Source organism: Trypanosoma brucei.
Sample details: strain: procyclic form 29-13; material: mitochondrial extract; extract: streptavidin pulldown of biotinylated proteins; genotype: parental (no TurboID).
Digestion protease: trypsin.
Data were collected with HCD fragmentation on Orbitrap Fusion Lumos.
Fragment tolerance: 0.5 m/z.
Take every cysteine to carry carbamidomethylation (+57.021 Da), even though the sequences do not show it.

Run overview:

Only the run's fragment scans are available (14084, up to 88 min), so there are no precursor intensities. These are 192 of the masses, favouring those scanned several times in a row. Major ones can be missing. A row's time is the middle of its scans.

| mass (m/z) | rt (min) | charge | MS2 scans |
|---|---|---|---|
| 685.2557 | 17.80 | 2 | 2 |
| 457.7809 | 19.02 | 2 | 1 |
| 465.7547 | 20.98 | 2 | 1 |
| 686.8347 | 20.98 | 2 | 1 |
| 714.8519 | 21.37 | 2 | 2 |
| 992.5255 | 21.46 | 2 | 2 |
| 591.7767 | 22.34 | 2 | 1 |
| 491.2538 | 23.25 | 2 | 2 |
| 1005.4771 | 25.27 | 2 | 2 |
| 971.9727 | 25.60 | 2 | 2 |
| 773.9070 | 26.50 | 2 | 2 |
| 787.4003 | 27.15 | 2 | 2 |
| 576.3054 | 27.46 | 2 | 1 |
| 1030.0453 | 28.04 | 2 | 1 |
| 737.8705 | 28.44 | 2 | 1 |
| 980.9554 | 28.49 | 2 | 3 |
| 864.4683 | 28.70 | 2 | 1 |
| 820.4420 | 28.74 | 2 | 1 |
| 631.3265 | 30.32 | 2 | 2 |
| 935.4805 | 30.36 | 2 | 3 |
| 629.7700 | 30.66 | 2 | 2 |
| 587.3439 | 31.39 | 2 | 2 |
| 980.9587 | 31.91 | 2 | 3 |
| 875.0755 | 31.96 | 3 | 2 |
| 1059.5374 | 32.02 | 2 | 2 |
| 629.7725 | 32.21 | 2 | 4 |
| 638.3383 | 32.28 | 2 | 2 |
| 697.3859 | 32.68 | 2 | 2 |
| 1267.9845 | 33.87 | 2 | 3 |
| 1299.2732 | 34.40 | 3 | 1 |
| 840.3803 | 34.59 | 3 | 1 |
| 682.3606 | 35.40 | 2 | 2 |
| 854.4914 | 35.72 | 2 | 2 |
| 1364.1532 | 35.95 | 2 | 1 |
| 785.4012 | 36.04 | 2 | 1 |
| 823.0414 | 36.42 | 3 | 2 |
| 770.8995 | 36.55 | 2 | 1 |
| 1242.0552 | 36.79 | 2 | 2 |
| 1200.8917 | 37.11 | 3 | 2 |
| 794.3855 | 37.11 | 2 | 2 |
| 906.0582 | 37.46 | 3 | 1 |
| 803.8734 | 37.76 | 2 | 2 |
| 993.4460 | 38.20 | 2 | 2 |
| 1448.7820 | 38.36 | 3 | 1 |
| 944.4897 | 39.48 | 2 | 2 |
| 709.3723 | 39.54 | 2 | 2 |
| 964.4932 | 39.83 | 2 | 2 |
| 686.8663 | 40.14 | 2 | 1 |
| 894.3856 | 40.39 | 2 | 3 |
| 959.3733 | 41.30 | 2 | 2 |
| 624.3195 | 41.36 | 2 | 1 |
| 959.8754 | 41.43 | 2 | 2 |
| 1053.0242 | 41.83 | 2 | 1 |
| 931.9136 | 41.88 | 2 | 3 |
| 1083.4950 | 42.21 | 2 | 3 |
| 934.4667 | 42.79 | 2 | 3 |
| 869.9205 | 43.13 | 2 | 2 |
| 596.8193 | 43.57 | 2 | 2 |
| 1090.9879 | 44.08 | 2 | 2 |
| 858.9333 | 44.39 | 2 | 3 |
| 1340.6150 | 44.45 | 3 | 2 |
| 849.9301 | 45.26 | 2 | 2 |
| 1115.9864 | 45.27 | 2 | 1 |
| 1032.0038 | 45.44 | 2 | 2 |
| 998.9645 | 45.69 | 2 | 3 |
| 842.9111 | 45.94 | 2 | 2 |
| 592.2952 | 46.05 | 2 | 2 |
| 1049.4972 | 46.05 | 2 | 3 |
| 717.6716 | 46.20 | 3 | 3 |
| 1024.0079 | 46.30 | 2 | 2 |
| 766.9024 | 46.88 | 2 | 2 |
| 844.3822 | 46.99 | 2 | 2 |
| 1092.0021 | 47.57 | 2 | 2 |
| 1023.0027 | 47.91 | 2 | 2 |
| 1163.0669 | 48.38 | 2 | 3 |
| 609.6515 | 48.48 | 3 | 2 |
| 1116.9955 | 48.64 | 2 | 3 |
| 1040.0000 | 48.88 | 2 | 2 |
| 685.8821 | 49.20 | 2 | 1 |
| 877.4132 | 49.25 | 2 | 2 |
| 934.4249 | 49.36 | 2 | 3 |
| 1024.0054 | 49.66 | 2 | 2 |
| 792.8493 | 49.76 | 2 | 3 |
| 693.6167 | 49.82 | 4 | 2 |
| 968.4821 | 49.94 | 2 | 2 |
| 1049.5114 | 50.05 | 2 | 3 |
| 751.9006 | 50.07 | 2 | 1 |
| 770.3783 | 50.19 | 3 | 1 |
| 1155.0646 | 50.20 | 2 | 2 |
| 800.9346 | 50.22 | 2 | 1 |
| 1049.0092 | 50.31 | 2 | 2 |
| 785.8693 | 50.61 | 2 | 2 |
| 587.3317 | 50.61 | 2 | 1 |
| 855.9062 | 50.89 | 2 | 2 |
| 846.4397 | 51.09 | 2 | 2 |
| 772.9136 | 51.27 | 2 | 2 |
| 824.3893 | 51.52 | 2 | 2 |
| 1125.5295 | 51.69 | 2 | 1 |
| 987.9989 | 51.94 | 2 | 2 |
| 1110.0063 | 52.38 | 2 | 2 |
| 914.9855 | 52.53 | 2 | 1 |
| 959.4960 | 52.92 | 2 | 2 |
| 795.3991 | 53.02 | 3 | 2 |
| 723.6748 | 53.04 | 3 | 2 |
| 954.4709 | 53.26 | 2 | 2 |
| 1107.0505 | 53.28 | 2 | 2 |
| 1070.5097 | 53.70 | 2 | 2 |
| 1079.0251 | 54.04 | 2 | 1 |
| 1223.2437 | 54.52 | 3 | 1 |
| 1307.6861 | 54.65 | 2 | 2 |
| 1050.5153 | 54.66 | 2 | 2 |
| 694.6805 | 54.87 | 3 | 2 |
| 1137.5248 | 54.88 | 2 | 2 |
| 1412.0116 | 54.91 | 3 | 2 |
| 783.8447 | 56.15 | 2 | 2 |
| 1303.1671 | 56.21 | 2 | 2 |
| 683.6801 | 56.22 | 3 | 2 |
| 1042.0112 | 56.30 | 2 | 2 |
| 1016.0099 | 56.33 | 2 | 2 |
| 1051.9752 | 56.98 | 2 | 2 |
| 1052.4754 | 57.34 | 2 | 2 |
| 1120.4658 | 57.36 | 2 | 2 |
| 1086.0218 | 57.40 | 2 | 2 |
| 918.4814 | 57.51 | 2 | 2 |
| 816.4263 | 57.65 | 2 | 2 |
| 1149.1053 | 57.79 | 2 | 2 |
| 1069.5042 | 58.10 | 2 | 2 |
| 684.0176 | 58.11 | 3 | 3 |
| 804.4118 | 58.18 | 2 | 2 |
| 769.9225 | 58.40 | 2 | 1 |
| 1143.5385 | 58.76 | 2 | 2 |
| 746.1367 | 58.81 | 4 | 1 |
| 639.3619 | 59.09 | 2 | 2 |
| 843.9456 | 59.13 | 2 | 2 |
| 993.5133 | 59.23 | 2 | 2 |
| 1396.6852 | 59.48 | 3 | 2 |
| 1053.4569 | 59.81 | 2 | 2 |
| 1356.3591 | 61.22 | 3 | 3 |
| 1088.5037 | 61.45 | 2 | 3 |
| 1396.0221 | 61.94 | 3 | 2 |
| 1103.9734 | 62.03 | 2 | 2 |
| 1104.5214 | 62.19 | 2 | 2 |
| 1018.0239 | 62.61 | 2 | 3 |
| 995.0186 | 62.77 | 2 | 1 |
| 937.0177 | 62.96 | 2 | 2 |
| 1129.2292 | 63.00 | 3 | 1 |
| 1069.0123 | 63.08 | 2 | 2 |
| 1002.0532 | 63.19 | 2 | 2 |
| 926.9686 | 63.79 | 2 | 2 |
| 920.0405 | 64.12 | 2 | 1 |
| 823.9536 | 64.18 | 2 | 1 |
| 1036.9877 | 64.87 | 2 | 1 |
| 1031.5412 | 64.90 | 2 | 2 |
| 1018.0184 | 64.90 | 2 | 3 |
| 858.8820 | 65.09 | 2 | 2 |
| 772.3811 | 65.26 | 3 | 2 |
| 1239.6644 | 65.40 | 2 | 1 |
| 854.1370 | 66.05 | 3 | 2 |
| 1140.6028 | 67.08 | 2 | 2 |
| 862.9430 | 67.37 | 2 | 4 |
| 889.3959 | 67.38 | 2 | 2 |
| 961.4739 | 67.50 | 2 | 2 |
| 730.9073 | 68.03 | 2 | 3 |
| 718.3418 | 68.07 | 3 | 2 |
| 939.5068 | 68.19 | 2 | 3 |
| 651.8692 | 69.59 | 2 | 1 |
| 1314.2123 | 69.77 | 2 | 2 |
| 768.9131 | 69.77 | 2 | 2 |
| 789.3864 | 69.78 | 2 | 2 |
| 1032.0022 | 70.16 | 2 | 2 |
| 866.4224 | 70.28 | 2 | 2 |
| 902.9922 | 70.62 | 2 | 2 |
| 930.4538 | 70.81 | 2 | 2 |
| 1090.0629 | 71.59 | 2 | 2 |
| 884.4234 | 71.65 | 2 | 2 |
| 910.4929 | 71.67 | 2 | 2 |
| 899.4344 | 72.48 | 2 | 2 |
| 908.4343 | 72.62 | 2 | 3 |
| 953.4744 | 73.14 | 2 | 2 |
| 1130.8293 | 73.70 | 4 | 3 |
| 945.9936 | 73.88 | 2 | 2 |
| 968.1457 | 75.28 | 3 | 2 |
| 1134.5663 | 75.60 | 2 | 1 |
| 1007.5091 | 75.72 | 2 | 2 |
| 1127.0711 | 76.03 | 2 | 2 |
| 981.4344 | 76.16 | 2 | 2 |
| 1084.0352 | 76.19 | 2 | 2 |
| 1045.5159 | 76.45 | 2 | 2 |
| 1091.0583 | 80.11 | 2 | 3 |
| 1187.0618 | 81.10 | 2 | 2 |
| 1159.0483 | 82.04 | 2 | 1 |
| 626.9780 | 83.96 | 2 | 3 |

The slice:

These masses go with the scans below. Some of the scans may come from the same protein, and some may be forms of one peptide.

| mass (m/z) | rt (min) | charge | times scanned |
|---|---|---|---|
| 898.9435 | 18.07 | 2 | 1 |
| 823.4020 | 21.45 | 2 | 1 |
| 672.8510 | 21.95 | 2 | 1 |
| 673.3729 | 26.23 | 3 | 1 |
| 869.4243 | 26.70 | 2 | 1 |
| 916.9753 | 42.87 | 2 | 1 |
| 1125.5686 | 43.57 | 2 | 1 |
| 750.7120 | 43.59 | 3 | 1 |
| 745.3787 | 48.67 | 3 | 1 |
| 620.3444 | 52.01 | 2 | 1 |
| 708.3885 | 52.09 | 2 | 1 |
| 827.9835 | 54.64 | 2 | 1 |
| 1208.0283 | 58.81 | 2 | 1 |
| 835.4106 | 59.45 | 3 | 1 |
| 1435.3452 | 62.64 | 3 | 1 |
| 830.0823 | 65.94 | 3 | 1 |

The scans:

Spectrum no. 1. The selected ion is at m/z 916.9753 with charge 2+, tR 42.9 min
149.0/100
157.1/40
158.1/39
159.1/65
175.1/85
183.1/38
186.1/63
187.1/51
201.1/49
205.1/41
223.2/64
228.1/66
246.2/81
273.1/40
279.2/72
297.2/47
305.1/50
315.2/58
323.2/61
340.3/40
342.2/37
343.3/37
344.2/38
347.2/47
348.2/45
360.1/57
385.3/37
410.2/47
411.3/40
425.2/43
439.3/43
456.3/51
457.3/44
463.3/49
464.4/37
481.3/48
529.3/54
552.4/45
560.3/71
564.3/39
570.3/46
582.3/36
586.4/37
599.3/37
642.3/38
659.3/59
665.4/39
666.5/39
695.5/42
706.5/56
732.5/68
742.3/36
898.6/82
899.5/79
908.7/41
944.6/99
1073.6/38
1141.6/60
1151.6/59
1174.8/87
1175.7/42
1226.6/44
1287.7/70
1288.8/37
What it could be: {"SSANWLTEPDKGTVTVK": "confident, 99%"}
Matched peaks: 944.6 y9; 1174.8 y11; 175.1 b2; 246.2 y2 or b3; 1287.7 y12; 732.5 y7; 228.1 b3-H2O or y2-H2O; 159.1 W immonium; 659.3 b6; 360.1 b4; 347.2 y3; 1175.7 y11 isotope; 157.1 b2-H2O; 642.3 b6-NH3; 1073.6 y10; 342.2 b4-H2O; 1288.8 y12 isotope

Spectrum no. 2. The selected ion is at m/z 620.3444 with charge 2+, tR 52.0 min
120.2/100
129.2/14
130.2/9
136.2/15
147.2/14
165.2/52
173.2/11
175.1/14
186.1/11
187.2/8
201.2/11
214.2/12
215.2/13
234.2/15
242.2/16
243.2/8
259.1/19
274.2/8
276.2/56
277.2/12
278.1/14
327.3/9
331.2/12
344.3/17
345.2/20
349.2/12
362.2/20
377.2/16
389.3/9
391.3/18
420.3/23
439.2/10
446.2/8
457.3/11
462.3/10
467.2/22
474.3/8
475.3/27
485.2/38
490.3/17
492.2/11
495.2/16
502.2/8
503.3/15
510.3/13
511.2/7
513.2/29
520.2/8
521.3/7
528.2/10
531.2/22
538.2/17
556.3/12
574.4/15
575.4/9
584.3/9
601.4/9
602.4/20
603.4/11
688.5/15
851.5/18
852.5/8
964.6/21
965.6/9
What it could be: {"FQLYNVIQSK": "confident, 99%"}
Matched peaks: 276.2 b2; 475.3 y4; 964.6 y8; 362.2 y3; 259.1 b2-NH3; 851.5 y7; 344.3 y3-H2O; 136.2 Y immonium; 574.4 y5; 688.5 y6; 234.2 y2; 129.2 y1-H2O; 147.2 y1; 389.3 b3; 965.6 y8 isotope; 852.5 y7 isotope

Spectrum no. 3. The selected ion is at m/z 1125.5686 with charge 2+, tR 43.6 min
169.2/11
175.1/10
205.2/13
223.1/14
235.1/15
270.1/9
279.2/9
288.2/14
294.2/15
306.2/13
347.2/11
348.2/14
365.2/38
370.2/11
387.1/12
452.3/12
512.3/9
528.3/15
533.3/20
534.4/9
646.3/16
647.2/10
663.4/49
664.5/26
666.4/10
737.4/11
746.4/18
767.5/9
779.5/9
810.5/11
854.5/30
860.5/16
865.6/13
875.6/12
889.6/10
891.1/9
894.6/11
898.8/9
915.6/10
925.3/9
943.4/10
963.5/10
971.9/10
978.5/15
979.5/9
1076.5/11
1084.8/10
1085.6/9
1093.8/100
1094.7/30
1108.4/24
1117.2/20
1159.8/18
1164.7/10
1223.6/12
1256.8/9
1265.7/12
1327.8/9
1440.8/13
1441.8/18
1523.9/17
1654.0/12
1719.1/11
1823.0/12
What it could be: {"LNHPAPHFNEVALM[+15.9949]PNGTFK": "confident, 99%"}
Matched peaks: 1093.8 y10; 663.4 y6; 365.2 b3; 1094.7 y10 isotope; 664.5 y6 isotope; 533.3 b5; 646.3 y6-NH3; 294.2 y2; 348.2 b3-NH3; 1440.8 b13; 452.3 y4; 347.2 b3-H2O; 810.5 y7; 943.4 y17^2; 1327.8 b12; 1256.8 b11; 534.4 b5 isotope; 767.5 b7

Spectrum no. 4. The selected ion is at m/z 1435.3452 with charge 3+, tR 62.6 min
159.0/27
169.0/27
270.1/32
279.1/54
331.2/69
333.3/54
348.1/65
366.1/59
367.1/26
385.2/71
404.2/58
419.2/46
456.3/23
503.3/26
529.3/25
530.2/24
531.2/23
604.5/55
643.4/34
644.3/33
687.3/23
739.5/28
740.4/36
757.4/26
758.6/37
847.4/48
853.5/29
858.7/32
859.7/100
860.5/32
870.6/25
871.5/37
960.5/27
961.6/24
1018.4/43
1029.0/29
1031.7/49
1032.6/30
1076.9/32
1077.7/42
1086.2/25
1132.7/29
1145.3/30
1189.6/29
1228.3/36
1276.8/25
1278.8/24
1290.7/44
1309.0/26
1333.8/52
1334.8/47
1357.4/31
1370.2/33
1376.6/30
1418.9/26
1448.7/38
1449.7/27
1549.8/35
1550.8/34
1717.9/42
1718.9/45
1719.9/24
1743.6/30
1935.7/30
What it could be: unknown

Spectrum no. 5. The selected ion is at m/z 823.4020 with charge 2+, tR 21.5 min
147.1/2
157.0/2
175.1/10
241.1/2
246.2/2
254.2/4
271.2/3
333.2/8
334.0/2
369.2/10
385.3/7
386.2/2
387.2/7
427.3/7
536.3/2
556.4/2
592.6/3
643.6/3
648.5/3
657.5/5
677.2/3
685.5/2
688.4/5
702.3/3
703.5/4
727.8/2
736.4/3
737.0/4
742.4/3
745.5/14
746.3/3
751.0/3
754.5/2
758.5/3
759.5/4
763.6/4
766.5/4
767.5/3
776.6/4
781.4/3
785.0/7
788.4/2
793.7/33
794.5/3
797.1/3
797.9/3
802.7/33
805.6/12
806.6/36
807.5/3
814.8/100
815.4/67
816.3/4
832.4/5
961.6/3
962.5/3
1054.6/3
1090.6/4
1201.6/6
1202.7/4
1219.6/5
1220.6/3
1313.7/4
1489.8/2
What it could be: {"NRREEEEQIEASR": "confident, 99%"}
Matched peaks: 814.8 precursor-H2O^2; 175.1 y1; 333.2 y3; 427.3 b3; 1201.6 y10-H2O; 688.4 y11^2; 1219.6 y10; 832.4 y7; 1090.6 y9; 1313.7 b10; 1202.7 y10-H2O isotope; 766.5 y12^2; 703.5 y6; 254.2 b2-NH3; 961.6 y8; 1220.6 y10 isotope; 271.2 b2; 1054.6 b8-NH3; 556.4 b4

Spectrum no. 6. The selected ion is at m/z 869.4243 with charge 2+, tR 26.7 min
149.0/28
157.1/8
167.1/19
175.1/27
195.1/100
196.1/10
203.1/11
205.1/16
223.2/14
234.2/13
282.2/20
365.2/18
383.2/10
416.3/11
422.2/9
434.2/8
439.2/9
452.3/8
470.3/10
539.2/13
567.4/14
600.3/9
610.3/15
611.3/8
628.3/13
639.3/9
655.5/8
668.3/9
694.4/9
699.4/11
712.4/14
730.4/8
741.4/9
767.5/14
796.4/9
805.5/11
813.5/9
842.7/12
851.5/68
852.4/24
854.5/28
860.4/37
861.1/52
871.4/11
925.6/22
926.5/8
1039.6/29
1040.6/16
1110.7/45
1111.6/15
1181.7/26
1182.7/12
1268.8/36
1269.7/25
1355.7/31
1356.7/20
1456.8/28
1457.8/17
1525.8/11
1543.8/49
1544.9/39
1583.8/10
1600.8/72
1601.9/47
What it could be: {"HGSTSSAANASSLQTYR": "probable, 90%"}
Matched peaks: 195.1 b2; 1600.8 y16; 1543.8 y15; 1601.9 y16 isotope; 1110.7 y10; 1544.9 y15 isotope; 860.4 precursor-H2O^2; 1268.8 y12; 1355.7 y13; 1039.6 y9; 854.5 y7; 1456.8 y14; 175.1 y1; 1181.7 y11; 1269.7 y12 isotope; 925.6 y8; 1356.7 y13 isotope; 282.2 b3; 167.1 a2; 365.2 b4-H2O; 1457.8 y14 isotope; 1040.6 y9 isotope; 1111.6 y10 isotope; 610.3 b7-H2O; 767.5 y6; 567.4 y4; 539.2 b6-H2O; 628.3 b7; 1182.7 y11 isotope; 699.4 b8; 1525.8 y15-H2O; 383.2 b4; 1583.8 y16-NH3; 470.3 b5; 813.5 b9; 600.3 a7; 439.2 y3; 796.4 b9-NH3; 926.5 y8 isotope; 452.3 b5-H2O

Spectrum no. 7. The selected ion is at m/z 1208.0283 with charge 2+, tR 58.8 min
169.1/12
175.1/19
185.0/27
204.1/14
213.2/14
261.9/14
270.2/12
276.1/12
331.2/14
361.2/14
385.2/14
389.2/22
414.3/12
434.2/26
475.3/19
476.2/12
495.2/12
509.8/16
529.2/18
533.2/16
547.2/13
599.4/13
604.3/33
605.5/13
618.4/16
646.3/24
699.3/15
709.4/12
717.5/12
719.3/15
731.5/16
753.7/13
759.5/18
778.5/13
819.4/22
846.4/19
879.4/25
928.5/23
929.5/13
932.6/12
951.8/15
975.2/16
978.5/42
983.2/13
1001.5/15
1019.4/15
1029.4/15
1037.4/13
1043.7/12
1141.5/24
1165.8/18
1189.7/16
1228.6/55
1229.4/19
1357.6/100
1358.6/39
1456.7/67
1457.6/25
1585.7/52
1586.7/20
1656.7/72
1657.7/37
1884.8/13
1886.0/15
What it could be: {"IVGTCDLAEVESYVCDENGER": "confident, 99%"}
Matched peaks: 1357.6 y11; 1656.7 y14; 1456.7 y12; 1228.6 y10; 1585.7 y13; 978.5 y8; 1358.6 y11 isotope; 1657.7 y14 isotope; 604.3 y5; 1457.6 y12 isotope; 879.4 y7; 646.3 b6; 1141.5 y9; 1586.7 y13 isotope; 175.1 y1; 475.3 y4; 1229.4 y10 isotope; 759.5 b7; 618.4 a6; 731.5 a7; 1886.0 y16 isotope; 719.3 y6; 361.2 y3; 213.2 b2; 1884.8 y16; 605.5 y5 isotope; 270.2 b3

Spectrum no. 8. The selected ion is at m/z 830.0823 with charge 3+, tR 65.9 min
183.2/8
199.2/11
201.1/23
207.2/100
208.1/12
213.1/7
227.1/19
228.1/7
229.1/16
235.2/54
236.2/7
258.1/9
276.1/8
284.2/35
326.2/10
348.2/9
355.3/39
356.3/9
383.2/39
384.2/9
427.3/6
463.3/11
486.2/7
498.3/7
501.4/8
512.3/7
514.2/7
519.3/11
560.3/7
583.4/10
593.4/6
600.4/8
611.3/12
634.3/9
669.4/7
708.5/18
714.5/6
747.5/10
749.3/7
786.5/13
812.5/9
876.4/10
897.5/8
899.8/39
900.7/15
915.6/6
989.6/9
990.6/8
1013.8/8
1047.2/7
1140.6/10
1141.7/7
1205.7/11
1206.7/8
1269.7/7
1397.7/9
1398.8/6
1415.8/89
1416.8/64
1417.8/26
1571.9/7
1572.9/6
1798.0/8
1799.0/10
What it could be: {"SFLDPMPEGVPLSELELDKDEK": "confident, 99%"}
Matched peaks: 207.2 a2; 1415.8 y12; 1416.8 y12 isotope; 235.2 b2; 899.8 y16^2; 708.5 y12^2; 786.5 y14^2; 1205.7 y10; 519.3 y4; 463.3 b4; 876.4 y7; 747.5 y6; 1799.0 y16 isotope; 989.6 y8; 1397.7 y12-H2O; 634.3 y5; 258.1 y2-H2O; 348.2 b3; 1206.7 y10 isotope; 1013.8 y18^2; 501.4 y4-H2O; 1798.0 y16; 276.1 y2; 600.4 y16^3; 1571.9 y14; 560.3 b5; 1398.8 y12-H2O isotope; 1572.9 y14 isotope; 714.5 y19^3

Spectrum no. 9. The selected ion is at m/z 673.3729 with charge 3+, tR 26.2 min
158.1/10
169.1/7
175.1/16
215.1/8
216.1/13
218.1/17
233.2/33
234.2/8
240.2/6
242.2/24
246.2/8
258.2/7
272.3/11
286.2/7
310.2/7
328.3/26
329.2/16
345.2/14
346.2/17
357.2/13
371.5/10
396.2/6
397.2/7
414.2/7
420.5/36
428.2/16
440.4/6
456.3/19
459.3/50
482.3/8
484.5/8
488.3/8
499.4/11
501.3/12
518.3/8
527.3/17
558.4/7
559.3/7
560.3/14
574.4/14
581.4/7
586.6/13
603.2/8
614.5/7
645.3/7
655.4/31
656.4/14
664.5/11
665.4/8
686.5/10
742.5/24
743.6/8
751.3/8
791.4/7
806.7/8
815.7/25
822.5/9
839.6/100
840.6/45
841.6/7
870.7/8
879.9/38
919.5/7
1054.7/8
What it could be: {"FIKEETDTSKPAGLTKPR": "confident, 99%"}
Matched peaks: 839.6 y8; 840.6 y8 isotope; 879.9 y16^2; 420.5 y8^2; 233.2 a2; 815.7 y15^2; 742.5 y7; 175.1 y1; 272.3 y2; 686.5 y13^2; 158.1 y1-NH3; 822.5 y8-NH3; 484.5 y9^2; 743.6 y7 isotope; 751.3 y14^2; 518.3 b4; 806.7 y15-H2O^2; 1054.7 y10; 614.5 y5

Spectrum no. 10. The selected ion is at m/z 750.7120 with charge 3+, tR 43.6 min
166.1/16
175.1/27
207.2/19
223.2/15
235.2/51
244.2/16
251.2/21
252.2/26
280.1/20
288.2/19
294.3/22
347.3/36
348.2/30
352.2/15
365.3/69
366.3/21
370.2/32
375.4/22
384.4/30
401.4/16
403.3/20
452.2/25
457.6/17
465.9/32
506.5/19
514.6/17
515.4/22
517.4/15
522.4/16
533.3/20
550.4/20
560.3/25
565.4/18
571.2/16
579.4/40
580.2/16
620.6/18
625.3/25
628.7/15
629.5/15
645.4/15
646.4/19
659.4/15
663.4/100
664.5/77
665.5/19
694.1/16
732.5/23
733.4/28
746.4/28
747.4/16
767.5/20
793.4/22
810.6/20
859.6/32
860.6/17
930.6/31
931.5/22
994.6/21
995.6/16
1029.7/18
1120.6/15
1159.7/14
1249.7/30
The same neutral mass as scan 3, in a different charge state and at about the same time. The peaks in common include scan 3's b3, b5, b7, y2, y4, y6 and y7.
What it could be: {"LNHPAPHFNEVALM[+15.9949]PNGTFK": "confident, 99%"}
Matched peaks: 663.4 y6; 365.3 b3; 579.4 b10^2; 347.3 b3-H2O; 859.6 y15^2; 384.4 b7^2; 452.2 y4; 793.4 y7-NH3; 294.3 y2; 366.3 b3 isotope; 994.6 y9; 767.5 b7; 810.6 y7; 533.3 b5; 646.4 y6-NH3; 995.6 y9 isotope; 645.4 y6-H2O

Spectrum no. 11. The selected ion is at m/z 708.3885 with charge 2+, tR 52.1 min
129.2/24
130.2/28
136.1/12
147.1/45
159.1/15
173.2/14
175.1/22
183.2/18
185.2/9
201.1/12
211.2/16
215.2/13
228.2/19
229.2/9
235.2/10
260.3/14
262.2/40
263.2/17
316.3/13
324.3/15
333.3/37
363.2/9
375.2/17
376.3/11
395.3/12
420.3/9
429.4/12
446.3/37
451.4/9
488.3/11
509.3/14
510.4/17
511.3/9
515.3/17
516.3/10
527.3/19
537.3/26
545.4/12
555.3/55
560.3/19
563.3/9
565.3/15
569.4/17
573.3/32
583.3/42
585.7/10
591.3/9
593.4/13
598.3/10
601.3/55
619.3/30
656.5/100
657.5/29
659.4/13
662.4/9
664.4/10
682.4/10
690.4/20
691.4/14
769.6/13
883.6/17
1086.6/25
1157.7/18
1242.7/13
What it could be: {"GGLGTM[+15.9949]NIPILADK": "confident, 99%"}
Matched peaks: 656.5 y6; 147.1 y1; 262.2 y2; 333.3 y3; 446.3 y4; 657.5 y6 isotope; 130.2 y1-NH3; 129.2 y1-H2O; 228.2 b3; 883.6 y8; 515.3 b6-H2O; 769.6 y7; 316.3 y3-NH3; 429.4 y4-NH3

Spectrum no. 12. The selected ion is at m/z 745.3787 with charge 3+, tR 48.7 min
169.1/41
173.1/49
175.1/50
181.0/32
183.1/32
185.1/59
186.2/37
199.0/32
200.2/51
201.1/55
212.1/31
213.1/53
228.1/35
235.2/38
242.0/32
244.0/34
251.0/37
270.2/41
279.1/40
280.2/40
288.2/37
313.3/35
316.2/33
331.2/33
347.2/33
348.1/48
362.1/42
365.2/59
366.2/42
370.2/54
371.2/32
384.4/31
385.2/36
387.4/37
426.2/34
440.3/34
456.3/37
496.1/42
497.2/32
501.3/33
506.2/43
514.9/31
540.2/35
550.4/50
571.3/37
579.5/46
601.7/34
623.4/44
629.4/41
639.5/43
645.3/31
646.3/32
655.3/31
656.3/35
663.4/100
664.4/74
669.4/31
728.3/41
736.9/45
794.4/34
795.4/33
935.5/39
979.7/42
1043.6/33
Against scan 10, the neutral mass is about 16.00 Da lighter. The peaks in common include scan 10's b3, b7^2, b10^2 and y6. Moved by the same mass: scan 10's y7 to 794.4.
What it could be: {"LNHPAPHFNEVALMPNGTFK": "probable, 90%"}
Matched peaks: 663.4 y6; 365.2 b3; 200.2 a2; 579.5 b10^2; 935.5 y17^2; 228.1 b2; 794.4 y7; 384.4 b7^2; 514.9 b9^2

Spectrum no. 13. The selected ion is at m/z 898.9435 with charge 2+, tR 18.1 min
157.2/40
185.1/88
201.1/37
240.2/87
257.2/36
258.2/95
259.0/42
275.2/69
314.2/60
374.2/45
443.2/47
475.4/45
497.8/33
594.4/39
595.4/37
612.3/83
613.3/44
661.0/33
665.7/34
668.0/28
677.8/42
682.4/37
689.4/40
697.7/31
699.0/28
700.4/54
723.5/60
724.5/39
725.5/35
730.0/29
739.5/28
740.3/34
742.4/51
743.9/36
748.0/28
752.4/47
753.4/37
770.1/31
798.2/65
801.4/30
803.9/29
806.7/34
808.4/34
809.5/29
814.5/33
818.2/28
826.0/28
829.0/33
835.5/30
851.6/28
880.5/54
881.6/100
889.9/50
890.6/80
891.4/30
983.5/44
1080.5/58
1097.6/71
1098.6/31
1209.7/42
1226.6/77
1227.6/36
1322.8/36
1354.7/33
What it could be: {"LAEEKENNEQHTVQK": "confident, 99%"}
Matched peaks: 185.1 b2; 612.3 y5; 1226.6 y10; 1097.6 y9; 275.2 y2; 314.2 b3; 700.4 b6; 742.4 y12^2; 889.9 precursor-H2O^2; 443.2 b4; 475.4 y4; 374.2 y3; 613.3 y5 isotope; 983.5 y8; 677.8 y11^2; 157.2 a2; 1227.6 y10 isotope; 740.3 y6; 814.5 b7; 1354.7 y11; 1098.6 y9 isotope; 826.0 b14^2

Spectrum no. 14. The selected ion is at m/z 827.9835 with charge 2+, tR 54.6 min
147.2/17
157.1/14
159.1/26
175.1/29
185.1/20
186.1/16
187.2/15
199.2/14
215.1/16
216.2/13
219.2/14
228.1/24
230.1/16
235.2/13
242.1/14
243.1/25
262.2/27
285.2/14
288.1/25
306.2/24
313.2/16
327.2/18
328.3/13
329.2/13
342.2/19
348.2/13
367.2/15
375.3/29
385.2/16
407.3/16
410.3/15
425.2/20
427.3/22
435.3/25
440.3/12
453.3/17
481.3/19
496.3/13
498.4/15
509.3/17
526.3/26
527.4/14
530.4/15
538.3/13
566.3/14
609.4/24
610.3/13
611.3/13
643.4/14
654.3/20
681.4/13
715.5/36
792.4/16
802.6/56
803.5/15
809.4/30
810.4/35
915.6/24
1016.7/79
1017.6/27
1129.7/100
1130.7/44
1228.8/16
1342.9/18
What it could be: {"ALQNVITLSPVSGTVR": "confident, 99%"}
Matched peaks: 1129.7 y11; 1016.7 y10; 802.6 y8; 1130.7 y11 isotope; 715.5 y7; 375.3 y3; 175.1 y1; 1017.6 y10 isotope; 526.3 b5; 915.6 y9; 427.3 b4; 185.1 b2; 1342.9 y13; 509.3 b5-NH3; 313.2 b3; 1228.8 y12; 498.4 a5; 803.5 y8 isotope; 410.3 b4-NH3; 285.2 a3; 157.1 y1-H2O or a2

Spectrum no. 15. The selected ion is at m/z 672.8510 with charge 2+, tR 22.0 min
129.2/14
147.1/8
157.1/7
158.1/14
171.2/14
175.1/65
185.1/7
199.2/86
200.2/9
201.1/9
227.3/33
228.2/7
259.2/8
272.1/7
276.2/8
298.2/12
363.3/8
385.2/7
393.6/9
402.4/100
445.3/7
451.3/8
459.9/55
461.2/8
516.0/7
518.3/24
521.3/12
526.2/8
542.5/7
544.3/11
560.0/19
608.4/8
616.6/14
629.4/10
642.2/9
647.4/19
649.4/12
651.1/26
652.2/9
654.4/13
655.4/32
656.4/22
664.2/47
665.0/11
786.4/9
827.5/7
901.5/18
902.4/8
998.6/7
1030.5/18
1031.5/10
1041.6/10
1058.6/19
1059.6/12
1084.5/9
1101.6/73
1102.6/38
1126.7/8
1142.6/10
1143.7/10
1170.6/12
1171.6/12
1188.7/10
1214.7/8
What it could be: {"LIAEDREGNATR": "confident, 99%"}
Matched peaks: 402.4 y7^2; 199.2 a2; 1101.6 y10-NH3; 175.1 y1; 459.9 y8^2; 664.2 precursor-H2O^2; 1102.6 y10-NH3 isotope; 227.3 b2; 518.3 y5; 560.0 y10^2; 647.4 y6; 901.5 y8-NH3; 1030.5 y9-NH3; 616.6 y11^2; 158.1 y1-NH3; 298.2 b3; 1170.6 b11; 1041.6 a10; 1031.5 y9-NH3 isotope; 1142.6 a11; 629.4 y6-H2O; 786.4 y7-NH3; 902.4 y8-NH3 isotope; 461.2 y4; 276.2 y2; 259.2 y2-NH3; 1214.7 y11-NH3; 542.5 b5; 998.6 b9; 827.5 b7; 157.1 y1-H2O

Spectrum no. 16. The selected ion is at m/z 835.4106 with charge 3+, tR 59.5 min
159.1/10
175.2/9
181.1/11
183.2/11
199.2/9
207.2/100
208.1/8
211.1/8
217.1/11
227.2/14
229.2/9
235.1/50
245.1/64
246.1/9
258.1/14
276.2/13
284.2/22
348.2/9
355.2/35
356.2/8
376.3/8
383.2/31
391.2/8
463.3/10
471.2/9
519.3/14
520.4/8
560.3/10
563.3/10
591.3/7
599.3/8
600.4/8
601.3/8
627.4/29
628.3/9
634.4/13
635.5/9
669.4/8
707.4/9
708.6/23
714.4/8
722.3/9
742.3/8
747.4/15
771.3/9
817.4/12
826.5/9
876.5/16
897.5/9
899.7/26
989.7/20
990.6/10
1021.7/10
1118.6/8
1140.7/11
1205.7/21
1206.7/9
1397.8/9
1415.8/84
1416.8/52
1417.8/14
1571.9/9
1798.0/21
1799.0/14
Relative to scan 8, the neutral mass is about 15.98 Da heavier. Shared peaks include that scan's y8, y10, y12, y12^2, y14, y16, y16^2 and y16^3. Shifted by that mass, divided by the ion's charge: scan 8's y18^2 to 1021.7.
What it could be: {"SFLDPM[+15.9949]PEGVPLSELELDKDEK": "confident, 99%"}
Matched peaks: 207.2 a2; 1415.8 y12; 1416.8 y12 isotope; 235.1 b2; 899.7 y16^2; 708.6 y12^2; 1205.7 y10; 1798.0 y16; 989.7 y8; 876.5 y7; 747.4 y6; 519.3 y4; 1799.0 y16 isotope; 258.1 y2-H2O; 634.4 y5; 276.2 y2; 217.1 b2-H2O; 560.3 b5; 990.6 y8 isotope; 1021.7 y18^2; 463.3 b4; 707.4 b6; 1397.8 y12-H2O; 348.2 b3; 1206.7 y10 isotope; 1571.9 y14; 600.4 y16^3; 391.2 y3; 1118.6 y9

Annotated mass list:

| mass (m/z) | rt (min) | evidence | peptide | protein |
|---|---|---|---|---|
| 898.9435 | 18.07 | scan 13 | LAEEKENNEQHTVQK | Tb06.5F5.940 |
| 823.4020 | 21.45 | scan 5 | NRREEEEQIEASR | Tb07.10C21.340 |
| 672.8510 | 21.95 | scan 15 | LIAEDREGNATR | Calpain-like protein, putative (Q387E1) |
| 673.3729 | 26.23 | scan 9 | FIKEETDTSKPAGLTKPR | Tb07.10C21.340 |
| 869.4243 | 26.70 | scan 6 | HGSTSSAANASSLQTYR | Tb07.10C21.340 |
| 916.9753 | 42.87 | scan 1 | SSANWLTEPDKGTVTVK | Tb06.5F5.940 |
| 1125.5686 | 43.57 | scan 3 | LNHPAPHFNEVALM[+15.9949]PNGTFK | thioredoxin-dependent peroxiredoxin (Q38EX8) |
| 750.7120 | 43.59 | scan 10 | LNHPAPHFNEVALM[+15.9949]PNGTFK | thioredoxin-dependent peroxiredoxin (Q38EX8) |
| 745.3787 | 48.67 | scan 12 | LNHPAPHFNEVALMPNGTFK | thioredoxin-dependent peroxiredoxin (Q38EX8) |
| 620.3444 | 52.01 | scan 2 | FQLYNVIQSK | Tb07.10C21.340 |
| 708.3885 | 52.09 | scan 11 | GGLGTM[+15.9949]NIPILADK | thioredoxin-dependent peroxiredoxin (Q38EX8) |
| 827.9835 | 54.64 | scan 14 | ALQNVITLSPVSGTVR | Tb06.5F5.940 |
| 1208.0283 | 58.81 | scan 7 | IVGTCDLAEVESYVCDENGER | Tb07.10C21.340 |
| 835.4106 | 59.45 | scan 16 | SFLDPM[+15.9949]PEGVPLSELELDKDEK | Calpain-like protein, putative (Q387E1) |
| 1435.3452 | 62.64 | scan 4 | unknown | - |
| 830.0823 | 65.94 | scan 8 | SFLDPMPEGVPLSELELDKDEK | Calpain-like protein, putative (Q387E1) |

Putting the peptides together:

- Scans 1, 13 and 14: 3 peptides of Uncharacterized protein (Tb06.5F5.940, Q583L9). These scans cover residues 1993-2007, 2532-2547 and 4147-4163 of its 4521 residues.
- Scans 2, 5, 6, 7 and 9: 5 peptides of ODAD1 central coiled coil region domain-containing protein (Tb07.10C21.340, Q582I1). These scans cover residues 149-178, 357-387 and 533-550 of its 575 residues.
- Scans 3, 10, 11 and 12: 2 peptides of thioredoxin-dependent peroxiredoxin (Tb09.160.4250, Q38EX8). These scans cover residues 8-27 and 95-108 of its 199 residues.
- Scans 8, 15 and 16: 2 peptides of Calpain-like protein, putative (Tb11.57.0008, Q387E1). These scans cover residues 1664-1685 and 1968-1979 of its 5795 residues.